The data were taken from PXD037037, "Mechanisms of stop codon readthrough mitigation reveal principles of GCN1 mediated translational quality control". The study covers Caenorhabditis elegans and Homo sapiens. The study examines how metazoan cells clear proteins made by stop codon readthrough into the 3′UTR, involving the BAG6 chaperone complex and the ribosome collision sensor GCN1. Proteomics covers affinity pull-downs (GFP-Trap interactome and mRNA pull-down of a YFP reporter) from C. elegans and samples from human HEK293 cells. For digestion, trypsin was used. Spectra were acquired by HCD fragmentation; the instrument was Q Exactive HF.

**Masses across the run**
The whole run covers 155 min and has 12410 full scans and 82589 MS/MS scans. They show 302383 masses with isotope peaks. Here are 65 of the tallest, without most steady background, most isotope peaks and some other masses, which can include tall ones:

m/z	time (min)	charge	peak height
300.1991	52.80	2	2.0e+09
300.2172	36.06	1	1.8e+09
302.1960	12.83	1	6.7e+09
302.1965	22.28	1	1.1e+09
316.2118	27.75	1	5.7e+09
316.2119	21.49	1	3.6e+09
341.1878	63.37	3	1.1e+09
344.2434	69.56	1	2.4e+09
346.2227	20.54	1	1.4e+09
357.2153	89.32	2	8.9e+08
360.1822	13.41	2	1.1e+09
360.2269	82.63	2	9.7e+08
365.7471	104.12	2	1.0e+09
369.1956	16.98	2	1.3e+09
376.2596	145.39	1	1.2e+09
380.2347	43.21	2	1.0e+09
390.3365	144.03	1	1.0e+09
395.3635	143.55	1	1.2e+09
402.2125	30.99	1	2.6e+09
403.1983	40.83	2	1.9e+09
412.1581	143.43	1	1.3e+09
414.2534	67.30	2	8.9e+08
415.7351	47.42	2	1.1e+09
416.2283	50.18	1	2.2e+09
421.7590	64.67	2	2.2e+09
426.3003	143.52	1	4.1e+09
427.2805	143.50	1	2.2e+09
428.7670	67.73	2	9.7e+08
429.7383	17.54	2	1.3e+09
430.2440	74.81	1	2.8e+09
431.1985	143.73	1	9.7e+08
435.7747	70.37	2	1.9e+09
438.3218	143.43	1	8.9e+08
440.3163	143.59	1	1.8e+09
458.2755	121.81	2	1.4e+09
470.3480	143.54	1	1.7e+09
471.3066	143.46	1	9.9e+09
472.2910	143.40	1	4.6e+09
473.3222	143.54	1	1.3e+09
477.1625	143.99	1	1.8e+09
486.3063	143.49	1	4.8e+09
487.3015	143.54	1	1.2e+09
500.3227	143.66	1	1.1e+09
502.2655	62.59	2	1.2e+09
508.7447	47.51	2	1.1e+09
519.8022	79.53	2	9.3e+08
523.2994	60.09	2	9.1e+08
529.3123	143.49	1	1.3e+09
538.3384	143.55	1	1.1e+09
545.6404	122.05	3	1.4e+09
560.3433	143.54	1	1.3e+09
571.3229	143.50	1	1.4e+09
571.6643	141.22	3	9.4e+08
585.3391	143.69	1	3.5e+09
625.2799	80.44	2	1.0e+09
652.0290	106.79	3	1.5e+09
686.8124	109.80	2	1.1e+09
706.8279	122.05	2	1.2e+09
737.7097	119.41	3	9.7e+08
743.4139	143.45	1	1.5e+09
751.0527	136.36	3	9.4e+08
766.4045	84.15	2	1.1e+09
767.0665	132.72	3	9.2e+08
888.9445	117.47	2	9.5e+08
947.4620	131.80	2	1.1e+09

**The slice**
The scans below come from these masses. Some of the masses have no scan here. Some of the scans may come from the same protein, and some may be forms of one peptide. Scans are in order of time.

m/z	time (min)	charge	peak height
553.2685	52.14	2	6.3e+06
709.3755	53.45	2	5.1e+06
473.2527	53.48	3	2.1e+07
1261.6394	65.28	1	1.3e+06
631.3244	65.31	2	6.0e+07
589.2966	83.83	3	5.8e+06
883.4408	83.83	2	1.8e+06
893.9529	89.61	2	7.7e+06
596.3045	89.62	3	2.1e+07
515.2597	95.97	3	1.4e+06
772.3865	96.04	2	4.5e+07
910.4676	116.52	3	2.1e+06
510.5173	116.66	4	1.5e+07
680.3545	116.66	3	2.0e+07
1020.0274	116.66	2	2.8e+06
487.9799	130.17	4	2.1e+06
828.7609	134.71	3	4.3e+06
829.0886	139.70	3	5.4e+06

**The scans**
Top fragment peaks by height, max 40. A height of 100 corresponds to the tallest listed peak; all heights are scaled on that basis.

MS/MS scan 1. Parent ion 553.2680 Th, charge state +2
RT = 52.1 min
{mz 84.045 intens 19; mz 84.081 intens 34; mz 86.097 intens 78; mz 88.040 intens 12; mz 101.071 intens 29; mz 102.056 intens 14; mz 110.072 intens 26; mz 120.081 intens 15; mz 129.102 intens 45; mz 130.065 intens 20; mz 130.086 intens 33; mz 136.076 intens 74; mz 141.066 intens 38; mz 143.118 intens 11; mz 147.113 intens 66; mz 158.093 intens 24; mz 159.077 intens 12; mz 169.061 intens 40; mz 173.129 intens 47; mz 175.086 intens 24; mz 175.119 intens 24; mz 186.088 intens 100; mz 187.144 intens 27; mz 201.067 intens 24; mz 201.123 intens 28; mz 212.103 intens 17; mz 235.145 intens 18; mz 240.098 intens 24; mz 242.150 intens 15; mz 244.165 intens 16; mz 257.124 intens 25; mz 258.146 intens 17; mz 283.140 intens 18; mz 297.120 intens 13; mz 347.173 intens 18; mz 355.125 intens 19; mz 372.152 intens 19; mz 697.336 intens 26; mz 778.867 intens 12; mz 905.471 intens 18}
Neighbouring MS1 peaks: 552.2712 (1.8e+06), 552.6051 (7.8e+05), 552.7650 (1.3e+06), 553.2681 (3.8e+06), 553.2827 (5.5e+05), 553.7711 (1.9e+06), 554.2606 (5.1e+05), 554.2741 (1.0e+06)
Matched peaks:
m/z 147.113: y1
m/z 186.088: b2
m/z 257.124: b3
m/z 372.152: b4
m/z 129.102: y1-H2O
m/z 130.086: y1-NH3
m/z 347.173: y2-H2O
m/z 169.061: b2-NH3
m/z 240.098: b3-NH3
m/z 355.125: b4-NH3
m/z 158.093: a2
m/z 84.045: imm Q-NH3
m/z 84.081: imm K-NH3
m/z 86.097: imm L/I
m/z 88.040: imm D
m/z 101.071: imm Q
Interpretation: ANADIQQW[Dioxidation]K (probable, 85%)
Protein: Myosin-4 (unc-54, P02566)

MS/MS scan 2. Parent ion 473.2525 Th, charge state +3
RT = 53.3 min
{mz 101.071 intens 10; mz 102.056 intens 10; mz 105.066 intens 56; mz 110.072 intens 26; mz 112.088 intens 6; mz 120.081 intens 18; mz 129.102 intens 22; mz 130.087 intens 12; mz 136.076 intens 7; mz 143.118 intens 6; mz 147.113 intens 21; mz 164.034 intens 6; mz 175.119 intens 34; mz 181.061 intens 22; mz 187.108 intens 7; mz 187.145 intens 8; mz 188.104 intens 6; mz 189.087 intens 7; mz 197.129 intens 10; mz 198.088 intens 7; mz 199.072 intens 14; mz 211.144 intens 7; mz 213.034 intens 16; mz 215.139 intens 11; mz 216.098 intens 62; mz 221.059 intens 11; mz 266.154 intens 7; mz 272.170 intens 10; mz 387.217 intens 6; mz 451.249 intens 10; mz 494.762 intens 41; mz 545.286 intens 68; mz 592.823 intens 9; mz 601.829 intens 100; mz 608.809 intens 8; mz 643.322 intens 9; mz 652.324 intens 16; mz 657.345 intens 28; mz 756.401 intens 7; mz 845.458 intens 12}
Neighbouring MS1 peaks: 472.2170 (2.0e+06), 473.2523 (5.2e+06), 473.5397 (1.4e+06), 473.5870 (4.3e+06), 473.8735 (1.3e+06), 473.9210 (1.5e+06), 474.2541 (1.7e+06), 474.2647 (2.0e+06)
Matched peaks:
m/z 175.119: y1
m/z 266.154: y4 2+
m/z 387.217: y6 2+
m/z 451.249: y7 2+
m/z 494.762: y8 2+
m/z 545.286: y9 2+
m/z 601.829: y10 2+
m/z 216.098: b2
m/z 643.322: y5-NH3
m/z 756.401: y6-NH3
m/z 592.823: y10-H2O 2+
m/z 657.345: y11-NH3 2+
m/z 198.088: b2-H2O
m/z 199.072: b2-NH3
m/z 188.104: a2
m/z 187.145: int(LT-CO)
m/z 189.087: int(TS)
m/z 197.129: int(LT-H2O)
m/z 215.139: int(LT)
m/z 101.071: imm Q
m/z 102.056: imm E
m/z 112.088: imm R-NH3
Interpretation: SQLTSQLEEARR (secure, 99%)
Protein: Myosin-4 (unc-54, P02566)

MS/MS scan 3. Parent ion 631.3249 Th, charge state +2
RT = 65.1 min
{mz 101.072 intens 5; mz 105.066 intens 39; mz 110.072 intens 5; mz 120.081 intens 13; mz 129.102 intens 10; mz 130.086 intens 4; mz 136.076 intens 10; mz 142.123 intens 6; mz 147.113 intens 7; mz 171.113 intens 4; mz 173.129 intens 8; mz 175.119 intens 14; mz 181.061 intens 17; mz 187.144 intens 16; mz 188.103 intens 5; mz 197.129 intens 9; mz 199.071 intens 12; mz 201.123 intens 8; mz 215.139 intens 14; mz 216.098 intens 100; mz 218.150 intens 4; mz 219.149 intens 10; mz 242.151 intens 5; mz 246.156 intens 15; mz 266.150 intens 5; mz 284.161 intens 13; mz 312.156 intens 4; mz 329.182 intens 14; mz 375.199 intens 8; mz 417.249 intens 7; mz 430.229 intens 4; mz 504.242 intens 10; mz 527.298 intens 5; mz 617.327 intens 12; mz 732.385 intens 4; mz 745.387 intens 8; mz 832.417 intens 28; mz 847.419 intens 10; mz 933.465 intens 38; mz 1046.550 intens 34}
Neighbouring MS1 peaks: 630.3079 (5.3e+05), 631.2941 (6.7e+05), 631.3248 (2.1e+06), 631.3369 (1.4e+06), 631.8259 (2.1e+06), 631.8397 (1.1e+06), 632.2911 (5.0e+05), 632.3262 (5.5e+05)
Matched peaks:
m/z 175.119: y1
m/z 246.156: y2
m/z 375.199: y3
m/z 504.242: y4
m/z 617.327: y5
m/z 745.387: y6
m/z 832.417: y7
m/z 933.465: y8
m/z 1046.550: y9
m/z 216.098: b2
m/z 329.182: b3
m/z 430.229: b4
m/z 199.071: b2-NH3
m/z 312.156: b3-NH3
m/z 188.103: a2
m/z 187.144: int(LT-CO)
m/z 197.129: int(LT-H2O)
m/z 215.139: int(LT)
m/z 242.151: int(QL)
m/z 101.072: imm Q
Interpretation: SQLTSQLEEAR (secure, 99%)
Protein: Myosin-4 (unc-54, P02566)

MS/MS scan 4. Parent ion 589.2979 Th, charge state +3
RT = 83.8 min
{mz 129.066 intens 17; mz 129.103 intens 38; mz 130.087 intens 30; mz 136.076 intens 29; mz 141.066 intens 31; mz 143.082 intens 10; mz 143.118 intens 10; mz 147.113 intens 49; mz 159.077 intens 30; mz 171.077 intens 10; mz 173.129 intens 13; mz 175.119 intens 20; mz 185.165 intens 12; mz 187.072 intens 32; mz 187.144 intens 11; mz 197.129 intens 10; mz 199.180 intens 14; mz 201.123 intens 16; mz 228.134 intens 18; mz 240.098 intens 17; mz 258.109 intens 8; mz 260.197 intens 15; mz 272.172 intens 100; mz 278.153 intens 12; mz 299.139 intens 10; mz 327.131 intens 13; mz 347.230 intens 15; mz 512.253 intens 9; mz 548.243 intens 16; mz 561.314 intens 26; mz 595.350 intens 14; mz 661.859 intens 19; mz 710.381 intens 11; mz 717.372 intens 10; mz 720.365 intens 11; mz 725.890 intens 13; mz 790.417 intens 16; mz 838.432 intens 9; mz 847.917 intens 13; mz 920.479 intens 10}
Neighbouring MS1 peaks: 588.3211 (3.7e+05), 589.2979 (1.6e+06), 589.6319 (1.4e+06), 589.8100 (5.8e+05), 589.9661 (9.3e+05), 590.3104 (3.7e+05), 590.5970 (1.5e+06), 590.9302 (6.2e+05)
Matched peaks:
m/z 147.113: y1
m/z 260.197: y2
m/z 347.230: y3
m/z 595.350: y5
m/z 710.381: y6
m/z 838.432: y7
m/z 661.859: y11 2+
m/z 725.890: y12 2+
m/z 790.417: y13 2+
m/z 847.917: y14 2+
m/z 187.072: b2
m/z 129.103: y1-H2O
m/z 130.087: y1-NH3
m/z 717.372: y12-NH3 2+
m/z 159.077: a2
Interpretation: ADEQSRQLQDFTSLK (secure, 99%)
Protein: Myosin-4 (unc-54, P02566)

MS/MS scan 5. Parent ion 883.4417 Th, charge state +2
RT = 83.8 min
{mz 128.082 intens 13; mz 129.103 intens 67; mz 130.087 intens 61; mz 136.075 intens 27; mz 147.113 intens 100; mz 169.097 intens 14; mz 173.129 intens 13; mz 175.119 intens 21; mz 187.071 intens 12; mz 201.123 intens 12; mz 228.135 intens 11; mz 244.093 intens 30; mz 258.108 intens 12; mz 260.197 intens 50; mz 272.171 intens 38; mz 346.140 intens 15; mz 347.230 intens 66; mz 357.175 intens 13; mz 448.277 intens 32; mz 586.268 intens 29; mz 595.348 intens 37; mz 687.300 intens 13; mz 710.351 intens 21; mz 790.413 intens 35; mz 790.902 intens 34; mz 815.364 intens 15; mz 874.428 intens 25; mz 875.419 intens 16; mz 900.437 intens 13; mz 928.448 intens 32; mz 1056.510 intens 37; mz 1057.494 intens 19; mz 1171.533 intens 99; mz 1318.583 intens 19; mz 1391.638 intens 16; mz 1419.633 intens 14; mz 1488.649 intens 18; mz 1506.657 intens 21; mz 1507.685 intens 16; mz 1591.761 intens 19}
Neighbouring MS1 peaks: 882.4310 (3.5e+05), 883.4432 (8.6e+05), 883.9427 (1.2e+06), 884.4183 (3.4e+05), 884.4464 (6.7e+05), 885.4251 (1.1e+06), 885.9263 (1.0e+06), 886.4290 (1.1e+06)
Same neutral mass as scan 4, in a different charge state and at about the same time. Recurring here: that scan's b2, y1, y2, y3, y5 and y13 2+.
Matched peaks:
m/z 147.113: y1
m/z 260.197: y2
m/z 347.230: y3
m/z 448.277: y4
m/z 595.348: y5
m/z 790.413: y13 2+
m/z 187.071: b2
m/z 687.300: b6
m/z 815.364: b7
m/z 928.448: b8
m/z 1056.510: b9
m/z 1171.533: b10
m/z 586.268: b10 2+
m/z 1318.583: b11
m/z 1419.633: b12
m/z 1506.657: b13
m/z 129.103: y1-H2O
m/z 130.087: y1-NH3
m/z 1488.649: b13-H2O
m/z 874.428: p-H2O 2+
m/z 173.129: int(SL-CO)
m/z 201.123: int(SL)
m/z 244.093: int(QD)
m/z 258.108: int(EQ)
m/z 357.175: int(LQD)
Interpretation: ADEQSRQLQDFTSLK (secure, 99%)
Protein: Myosin-4 (unc-54, P02566)

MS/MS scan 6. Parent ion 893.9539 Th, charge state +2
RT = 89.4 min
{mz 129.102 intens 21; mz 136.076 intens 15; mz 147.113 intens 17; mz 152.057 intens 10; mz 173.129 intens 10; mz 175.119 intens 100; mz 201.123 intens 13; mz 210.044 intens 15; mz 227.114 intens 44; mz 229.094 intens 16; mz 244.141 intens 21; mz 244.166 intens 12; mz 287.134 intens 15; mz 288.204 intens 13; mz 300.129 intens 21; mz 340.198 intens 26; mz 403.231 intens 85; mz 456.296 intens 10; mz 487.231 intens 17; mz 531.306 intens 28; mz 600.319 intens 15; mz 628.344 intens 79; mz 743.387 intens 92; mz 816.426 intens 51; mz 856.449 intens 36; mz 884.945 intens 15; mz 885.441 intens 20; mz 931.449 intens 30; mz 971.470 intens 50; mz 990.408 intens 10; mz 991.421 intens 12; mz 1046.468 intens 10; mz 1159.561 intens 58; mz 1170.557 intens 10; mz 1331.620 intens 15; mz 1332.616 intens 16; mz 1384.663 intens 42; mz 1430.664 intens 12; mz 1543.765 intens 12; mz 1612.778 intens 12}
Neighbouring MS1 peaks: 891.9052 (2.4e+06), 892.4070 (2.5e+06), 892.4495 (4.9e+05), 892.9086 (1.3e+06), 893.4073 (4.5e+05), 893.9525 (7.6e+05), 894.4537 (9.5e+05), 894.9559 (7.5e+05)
Matched peaks:
m/z 175.119: y1
m/z 403.231: y3
m/z 816.426: y7
m/z 931.449: y8
m/z 1046.468: y9
m/z 1159.561: y10
m/z 1331.620: y12
m/z 1430.664: y13
m/z 1543.765: y14
m/z 244.141: b2
m/z 456.296: b4
m/z 628.344: b6
m/z 856.449: b8
m/z 971.470: b9
m/z 1170.557: b11
m/z 1384.663: b13
m/z 1612.778: b15
m/z 287.134: y2-NH3
m/z 227.114: b2-NH3
m/z 340.198: b3-NH3
m/z 884.945: p-H2O 2+
m/z 885.441: p-NH3 2+
m/z 1332.616: y12 iso1
Interpretation: SRLVGDLDDAQVDVER (secure, 99%)
Protein: Myosin-4 (unc-54, P02566)

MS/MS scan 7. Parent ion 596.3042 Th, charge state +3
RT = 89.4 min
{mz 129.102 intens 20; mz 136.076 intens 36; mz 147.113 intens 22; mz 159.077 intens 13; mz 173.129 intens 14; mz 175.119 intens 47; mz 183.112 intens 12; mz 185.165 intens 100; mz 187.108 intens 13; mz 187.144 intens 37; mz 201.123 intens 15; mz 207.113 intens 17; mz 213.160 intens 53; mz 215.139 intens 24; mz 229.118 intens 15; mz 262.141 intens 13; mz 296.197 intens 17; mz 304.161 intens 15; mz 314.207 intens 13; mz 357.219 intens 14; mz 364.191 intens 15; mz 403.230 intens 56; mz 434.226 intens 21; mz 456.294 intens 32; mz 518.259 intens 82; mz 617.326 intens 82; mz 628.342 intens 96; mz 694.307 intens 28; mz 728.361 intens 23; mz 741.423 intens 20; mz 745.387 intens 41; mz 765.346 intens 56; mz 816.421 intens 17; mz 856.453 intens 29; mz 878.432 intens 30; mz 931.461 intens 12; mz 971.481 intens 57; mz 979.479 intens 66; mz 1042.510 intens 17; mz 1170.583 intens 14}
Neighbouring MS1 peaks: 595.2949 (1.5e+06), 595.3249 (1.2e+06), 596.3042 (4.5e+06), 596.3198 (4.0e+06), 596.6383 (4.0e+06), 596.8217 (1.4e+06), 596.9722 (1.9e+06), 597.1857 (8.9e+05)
The same neutral mass as scan 6, at another charge and at about the same time. Recurring here: scan 6's b4, b6, b8, b9, b11, y1, y3 and y7.
Matched peaks:
m/z 175.119: y1
m/z 304.161: y2
m/z 403.230: y3
m/z 518.259: y4
m/z 617.326: y5
m/z 745.387: y6
m/z 816.421: y7
m/z 456.294: b4
m/z 628.342: b6
m/z 741.423: b7
m/z 856.453: b8
m/z 971.481: b9
m/z 1042.510: b10
m/z 1170.583: b11
m/z 728.361: y6-NH3
m/z 364.191: y6-H2O 2+
m/z 201.123: int(DL-CO)
m/z 229.118: int(DL)
Interpretation: SRLVGDLDDAQVDVER (secure, 99%)
Protein: Myosin-4 (unc-54, P02566)
Likely also present: VLTLAMETADK [z=2] - y1 147.113, b2 213.160, y2 262.141, b3 314.207, y4 434.226, y6 694.307, y7 765.346, y8 878.432, y9 979.479

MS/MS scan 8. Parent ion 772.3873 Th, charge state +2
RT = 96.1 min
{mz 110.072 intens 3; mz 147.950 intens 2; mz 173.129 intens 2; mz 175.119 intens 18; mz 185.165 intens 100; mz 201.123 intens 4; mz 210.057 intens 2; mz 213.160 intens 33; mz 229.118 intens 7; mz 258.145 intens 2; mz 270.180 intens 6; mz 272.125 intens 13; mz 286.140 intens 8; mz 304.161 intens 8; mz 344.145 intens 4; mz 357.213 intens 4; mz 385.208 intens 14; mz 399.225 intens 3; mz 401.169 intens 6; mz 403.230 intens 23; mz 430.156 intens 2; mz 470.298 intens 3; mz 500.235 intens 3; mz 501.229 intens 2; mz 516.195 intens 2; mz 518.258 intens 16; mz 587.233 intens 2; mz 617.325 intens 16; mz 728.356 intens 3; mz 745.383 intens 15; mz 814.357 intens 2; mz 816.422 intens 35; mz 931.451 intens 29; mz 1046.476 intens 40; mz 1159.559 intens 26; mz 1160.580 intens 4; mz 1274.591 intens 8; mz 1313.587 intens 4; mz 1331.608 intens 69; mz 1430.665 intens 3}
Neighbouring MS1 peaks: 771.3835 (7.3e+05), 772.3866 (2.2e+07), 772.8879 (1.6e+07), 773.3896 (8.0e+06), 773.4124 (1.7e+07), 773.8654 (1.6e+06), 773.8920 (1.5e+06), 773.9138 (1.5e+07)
Against scan 7, the neutral mass is about 243.13 Da lighter. Shared peaks include that scan's y1, y2, y3, y4, y5, y6 and y7. Shifted by that mass: that scan's b4 to 213.160 (b2 here), b6 to 385.208 (b4 here).
Matched peaks:
m/z 175.119: y1
m/z 304.161: y2
m/z 403.230: y3
m/z 518.258: y4
m/z 617.325: y5
m/z 745.383: y6
m/z 816.422: y7
m/z 931.451: y8
m/z 1046.476: y9
m/z 1159.559: y10
m/z 1274.591: y11
m/z 1331.608: y12
m/z 1430.665: y13
m/z 213.160: b2
m/z 270.180: b3
m/z 385.208: b4
m/z 501.229: y4-NH3
m/z 1313.587: y12-H2O
m/z 185.165: a2
m/z 357.213: a4
m/z 201.123: int(DL-CO)
m/z 229.118: int(DL)
m/z 272.125: int(VGD)
m/z 286.140: int(GDL)
m/z 344.145: int(DLD)
m/z 401.169: int(GDLD)
m/z 430.156: int(DDAQ)
Interpretation: LVGDLDDAQVDVER (secure, 99%)
Protein: Myosin-4 (unc-54, P02566)

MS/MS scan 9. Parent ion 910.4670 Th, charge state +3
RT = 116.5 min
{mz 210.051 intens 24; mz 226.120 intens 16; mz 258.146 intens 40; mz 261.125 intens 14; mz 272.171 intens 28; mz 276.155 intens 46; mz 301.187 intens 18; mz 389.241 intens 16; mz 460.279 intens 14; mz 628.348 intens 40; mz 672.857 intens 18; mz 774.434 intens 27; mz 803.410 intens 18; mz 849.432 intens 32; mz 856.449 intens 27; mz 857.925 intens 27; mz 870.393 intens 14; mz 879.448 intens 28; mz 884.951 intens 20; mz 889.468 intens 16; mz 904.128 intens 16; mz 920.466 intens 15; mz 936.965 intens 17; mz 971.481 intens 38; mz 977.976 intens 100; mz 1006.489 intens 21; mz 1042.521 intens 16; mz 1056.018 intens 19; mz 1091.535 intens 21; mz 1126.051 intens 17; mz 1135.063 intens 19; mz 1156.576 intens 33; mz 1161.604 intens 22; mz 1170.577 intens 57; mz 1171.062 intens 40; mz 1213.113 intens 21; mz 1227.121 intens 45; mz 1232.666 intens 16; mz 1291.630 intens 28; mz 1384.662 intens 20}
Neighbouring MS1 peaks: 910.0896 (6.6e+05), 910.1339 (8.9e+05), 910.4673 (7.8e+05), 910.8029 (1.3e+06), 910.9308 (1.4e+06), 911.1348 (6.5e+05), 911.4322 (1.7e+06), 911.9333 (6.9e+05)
Matched peaks:
m/z 276.155: y2
m/z 389.241: y3
m/z 460.279: y4
m/z 774.434: y8
m/z 889.468: y9
m/z 672.857: y13 2+
m/z 879.448: y17 2+
m/z 936.965: y18 2+
m/z 628.348: b6
m/z 856.449: b8
m/z 971.481: b9
m/z 1042.521: b10
m/z 1170.577: b11
m/z 1384.662: b13
m/z 884.951: b16 2+
m/z 920.466: b17 2+
m/z 977.976: b18 2+
m/z 1006.489: b19 2+
m/z 1056.018: b20 2+
m/z 1091.535: b21 2+
m/z 1135.063: b22 2+
m/z 1227.121: b24 2+
m/z 1291.630: b25 2+
m/z 258.146: y2-H2O
m/z 1126.051: b22-H2O 2+
m/z 904.128: p-H2O 3+
Interpretation: SRLVGDLDDAQVDVERAN[Deamidated]GVASALEK selected as M+1 (probable, 90%)
Protein: Myosin-4 (unc-54, P02566)

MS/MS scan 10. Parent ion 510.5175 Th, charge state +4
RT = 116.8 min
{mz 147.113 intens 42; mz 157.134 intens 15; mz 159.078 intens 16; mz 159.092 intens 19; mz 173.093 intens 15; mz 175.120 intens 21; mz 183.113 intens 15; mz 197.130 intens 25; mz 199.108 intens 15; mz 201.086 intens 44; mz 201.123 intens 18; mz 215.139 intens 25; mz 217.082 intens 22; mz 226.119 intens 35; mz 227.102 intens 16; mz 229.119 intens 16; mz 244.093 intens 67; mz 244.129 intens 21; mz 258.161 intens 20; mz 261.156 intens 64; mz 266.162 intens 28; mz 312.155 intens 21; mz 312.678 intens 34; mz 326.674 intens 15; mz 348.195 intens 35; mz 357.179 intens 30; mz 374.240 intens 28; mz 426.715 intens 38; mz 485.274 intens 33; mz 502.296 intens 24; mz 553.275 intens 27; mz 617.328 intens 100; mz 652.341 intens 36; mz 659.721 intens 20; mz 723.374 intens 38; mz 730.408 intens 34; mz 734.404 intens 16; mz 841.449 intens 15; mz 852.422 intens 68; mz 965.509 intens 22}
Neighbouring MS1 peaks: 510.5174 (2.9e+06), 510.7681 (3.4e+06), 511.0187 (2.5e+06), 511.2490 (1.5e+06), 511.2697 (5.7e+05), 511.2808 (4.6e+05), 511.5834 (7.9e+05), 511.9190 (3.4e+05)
Matched peaks:
m/z 147.113: y1
m/z 261.156: y2
m/z 374.240: y3
m/z 502.296: y4
m/z 617.328: y5
m/z 730.408: y6
m/z 266.162: b2
m/z 553.275: b5
m/z 652.341: b6
m/z 326.674: b6 2+
m/z 723.374: b7
m/z 852.422: b8
m/z 426.715: b8 2+
m/z 965.509: b9
m/z 244.129: y2-NH3
m/z 485.274: y4-NH3
m/z 841.449: y7-NH3
m/z 173.093: int(AE-CO)
m/z 197.130: int(LT-H2O)
m/z 201.086: int(AE)
m/z 201.123: int(LD-CO)
m/z 215.139: int(LT)
m/z 217.082: int(TD)
m/z 229.119: int(LD)
m/z 244.093: int(DQ)
m/z 357.179: int(DQL)
Interpretation: KHTDAVAELTDQLDQLNK (secure, 99%)
Protein: Myosin-4 (unc-54, P02566)

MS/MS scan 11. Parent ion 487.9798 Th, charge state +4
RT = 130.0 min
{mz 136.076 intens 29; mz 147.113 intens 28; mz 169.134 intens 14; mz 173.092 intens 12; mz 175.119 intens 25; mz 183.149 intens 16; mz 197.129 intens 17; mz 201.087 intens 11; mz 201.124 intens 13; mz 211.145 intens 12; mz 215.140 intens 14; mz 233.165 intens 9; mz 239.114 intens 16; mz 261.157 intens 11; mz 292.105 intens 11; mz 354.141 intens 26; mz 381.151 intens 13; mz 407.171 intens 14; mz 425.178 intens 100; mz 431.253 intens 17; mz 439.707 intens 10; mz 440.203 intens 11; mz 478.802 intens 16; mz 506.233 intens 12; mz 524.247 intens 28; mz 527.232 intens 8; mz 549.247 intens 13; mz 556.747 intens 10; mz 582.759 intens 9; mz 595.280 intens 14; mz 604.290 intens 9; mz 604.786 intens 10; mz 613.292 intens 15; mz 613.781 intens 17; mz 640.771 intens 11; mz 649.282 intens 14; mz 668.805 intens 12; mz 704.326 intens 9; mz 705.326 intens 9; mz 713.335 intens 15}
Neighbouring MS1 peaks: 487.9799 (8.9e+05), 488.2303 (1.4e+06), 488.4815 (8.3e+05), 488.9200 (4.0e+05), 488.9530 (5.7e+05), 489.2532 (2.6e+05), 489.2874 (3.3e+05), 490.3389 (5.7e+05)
Matched peaks:
m/z 147.113: y1
m/z 261.157: y2
m/z 506.233: y8 2+
m/z 556.747: y9 2+
m/z 613.292: y10 2+
m/z 713.335: y12 2+
m/z 239.114: b2
m/z 354.141: b3
m/z 425.178: b4
m/z 524.247: b5
m/z 595.280: b6
m/z 604.290: y10-H2O 2+
m/z 604.786: y10-NH3 2+
m/z 668.805: y11-H2O 2+
m/z 704.326: y12-H2O 2+
m/z 407.171: b4-H2O
m/z 173.092: int(AE-CO)
m/z 197.129: int(LT-H2O)
m/z 201.087: int(AE)
m/z 215.140: int(LT)
Interpretation: HTDAVAELTDQLDQLNK, carrying a calcium ion in place of two protons (+37.947 Da) at an undetermined site (probable, 90%)
Protein: Myosin-4 (unc-54, P02566)

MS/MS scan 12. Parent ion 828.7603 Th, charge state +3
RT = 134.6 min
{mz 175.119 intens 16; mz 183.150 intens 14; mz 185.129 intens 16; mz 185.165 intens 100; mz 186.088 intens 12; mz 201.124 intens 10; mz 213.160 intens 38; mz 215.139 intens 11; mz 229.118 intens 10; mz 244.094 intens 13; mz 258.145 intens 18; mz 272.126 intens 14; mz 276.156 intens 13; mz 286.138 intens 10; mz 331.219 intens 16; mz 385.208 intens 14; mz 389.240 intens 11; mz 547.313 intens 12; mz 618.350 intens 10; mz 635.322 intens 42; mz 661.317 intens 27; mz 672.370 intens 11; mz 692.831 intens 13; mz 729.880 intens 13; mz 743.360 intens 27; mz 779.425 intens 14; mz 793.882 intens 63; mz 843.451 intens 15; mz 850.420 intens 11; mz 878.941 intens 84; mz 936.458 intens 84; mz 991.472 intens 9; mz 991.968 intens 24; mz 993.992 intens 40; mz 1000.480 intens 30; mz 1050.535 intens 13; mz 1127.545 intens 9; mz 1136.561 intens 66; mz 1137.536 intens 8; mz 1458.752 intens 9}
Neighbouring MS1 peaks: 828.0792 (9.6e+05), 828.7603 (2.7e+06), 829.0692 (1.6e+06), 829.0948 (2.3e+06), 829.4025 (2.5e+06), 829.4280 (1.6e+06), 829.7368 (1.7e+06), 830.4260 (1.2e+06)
Relative to scan 8, this peptide measures about 940.50 Da heavier. Shared peaks include that scan's b2 and b4. Moved by the same mass: that scan's y4 to 1458.752 (y14 here).
Matched peaks:
m/z 276.156: y2
m/z 389.240: y3
m/z 547.313: y5
m/z 618.350: y6
m/z 672.370: y13 2+
m/z 1458.752: y14
m/z 729.880: y14 2+
m/z 779.425: y15 2+
m/z 843.451: y16 2+
m/z 993.992: y19 2+
m/z 1050.535: y20 2+
m/z 1136.561: y22 2+
m/z 213.160: b2
m/z 385.208: b4
m/z 258.145: y2-H2O
m/z 1127.545: y22-H2O 2+
m/z 185.165: a2
m/z 185.129: int(AL)
m/z 186.088: int(AN)
m/z 201.124: int(DL-CO)
m/z 229.118: int(DL)
m/z 272.126: int(VGD)
m/z 286.138: int(GDL)
Interpretation: LVGDLDDAQVDVERANGVASALEK (probable, 90%)
Protein: Myosin-4 (unc-54, P02566)

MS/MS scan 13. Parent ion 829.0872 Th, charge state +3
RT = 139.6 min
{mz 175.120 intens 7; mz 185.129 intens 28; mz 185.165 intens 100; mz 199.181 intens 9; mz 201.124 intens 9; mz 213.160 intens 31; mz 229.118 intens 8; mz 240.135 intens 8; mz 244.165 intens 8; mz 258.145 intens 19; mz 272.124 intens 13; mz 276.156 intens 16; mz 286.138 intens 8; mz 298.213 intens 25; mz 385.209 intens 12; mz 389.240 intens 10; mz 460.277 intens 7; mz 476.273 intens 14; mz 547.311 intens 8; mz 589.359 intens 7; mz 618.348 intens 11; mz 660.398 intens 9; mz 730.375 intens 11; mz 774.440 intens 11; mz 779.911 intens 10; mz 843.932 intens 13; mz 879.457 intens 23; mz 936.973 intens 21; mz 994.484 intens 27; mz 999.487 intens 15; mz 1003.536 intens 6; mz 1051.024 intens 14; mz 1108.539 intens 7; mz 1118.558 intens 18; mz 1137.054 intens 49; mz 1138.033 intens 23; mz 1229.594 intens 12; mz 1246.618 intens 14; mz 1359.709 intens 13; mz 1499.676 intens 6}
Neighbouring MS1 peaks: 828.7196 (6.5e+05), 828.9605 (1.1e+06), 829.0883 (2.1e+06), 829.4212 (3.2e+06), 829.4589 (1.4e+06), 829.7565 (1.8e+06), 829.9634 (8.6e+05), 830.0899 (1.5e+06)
Compared with scan 12, the neutral mass is about 0.98 Da heavier. The peaks in common include scan 12's b2, b4, y2, y3, y5 and y6. Moved by the same mass, divided by the ion's charge: that scan's y14 2+ to 730.375, y15 2+ to 779.911, y16 2+ to 843.932, y19 2+ to 994.484, y20 2+ to 1051.024.
Matched peaks:
m/z 276.156: y2
m/z 389.240: y3
m/z 460.277: y4
m/z 547.311: y5
m/z 618.348: y6
m/z 774.440: y8
m/z 730.375: y14 2+
m/z 779.911: y15 2+
m/z 843.932: y16 2+
m/z 879.457: y17 2+
m/z 936.973: y18 2+
m/z 994.484: y19 2+
m/z 1051.024: y20 2+
m/z 1108.539: y21 2+
m/z 1137.054: y22 2+
m/z 213.160: b2
m/z 385.209: b4
m/z 258.145: y2-H2O
m/z 185.165: a2
m/z 185.129: int(AL)
m/z 201.124: int(DL-CO)
m/z 229.118: int(DL)
m/z 272.124: int(VGD)
m/z 286.138: int(GDL)
Interpretation: LVGDLDDAQVDVERAN[Deamidated]GVASALEK (probable, 90%)
Protein: Myosin-4 (unc-54, P02566)

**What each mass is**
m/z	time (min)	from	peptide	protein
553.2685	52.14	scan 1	ANADIQQW[Dioxidation]K	unc-54
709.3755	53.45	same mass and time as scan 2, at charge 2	SQLTSQLEEARR	unc-54
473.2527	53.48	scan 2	SQLTSQLEEARR	unc-54
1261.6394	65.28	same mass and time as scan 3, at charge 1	SQLTSQLEEAR	unc-54
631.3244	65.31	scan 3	SQLTSQLEEAR	unc-54
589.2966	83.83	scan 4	ADEQSRQLQDFTSLK	unc-54
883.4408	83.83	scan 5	ADEQSRQLQDFTSLK	unc-54
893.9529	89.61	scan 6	SRLVGDLDDAQVDVER	unc-54
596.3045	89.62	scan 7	SRLVGDLDDAQVDVER	unc-54
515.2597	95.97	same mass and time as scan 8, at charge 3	LVGDLDDAQVDVER	unc-54
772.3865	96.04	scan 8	LVGDLDDAQVDVER	unc-54
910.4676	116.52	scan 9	SRLVGDLDDAQVDVERAN[Deamidated]GVASALEK selected as M+1	unc-54
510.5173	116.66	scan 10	KHTDAVAELTDQLDQLNK	unc-54
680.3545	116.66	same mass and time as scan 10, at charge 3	KHTDAVAELTDQLDQLNK	unc-54
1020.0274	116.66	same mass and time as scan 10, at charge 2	KHTDAVAELTDQLDQLNK	unc-54
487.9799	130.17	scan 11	HTDAVAELTDQLDQLNK and a calcium ion in place of two protons (+37.947 Da), position not fixed by the fragments	unc-54
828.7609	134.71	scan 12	LVGDLDDAQVDVERANGVASALEK	unc-54
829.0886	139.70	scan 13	LVGDLDDAQVDVERAN[Deamidated]GVASALEK	unc-54

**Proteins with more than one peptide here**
- Scans 1, 2, 3, 4, 5, 6, 7, 8, 9, 10, 11, 12 and 13: 10 peptides of Myosin-4 (unc-54, P02566). These scans cover residues 1204-1221, 1272-1286, 1315-1326, 1373-1381 and 1428-1453 of its 1963 residues.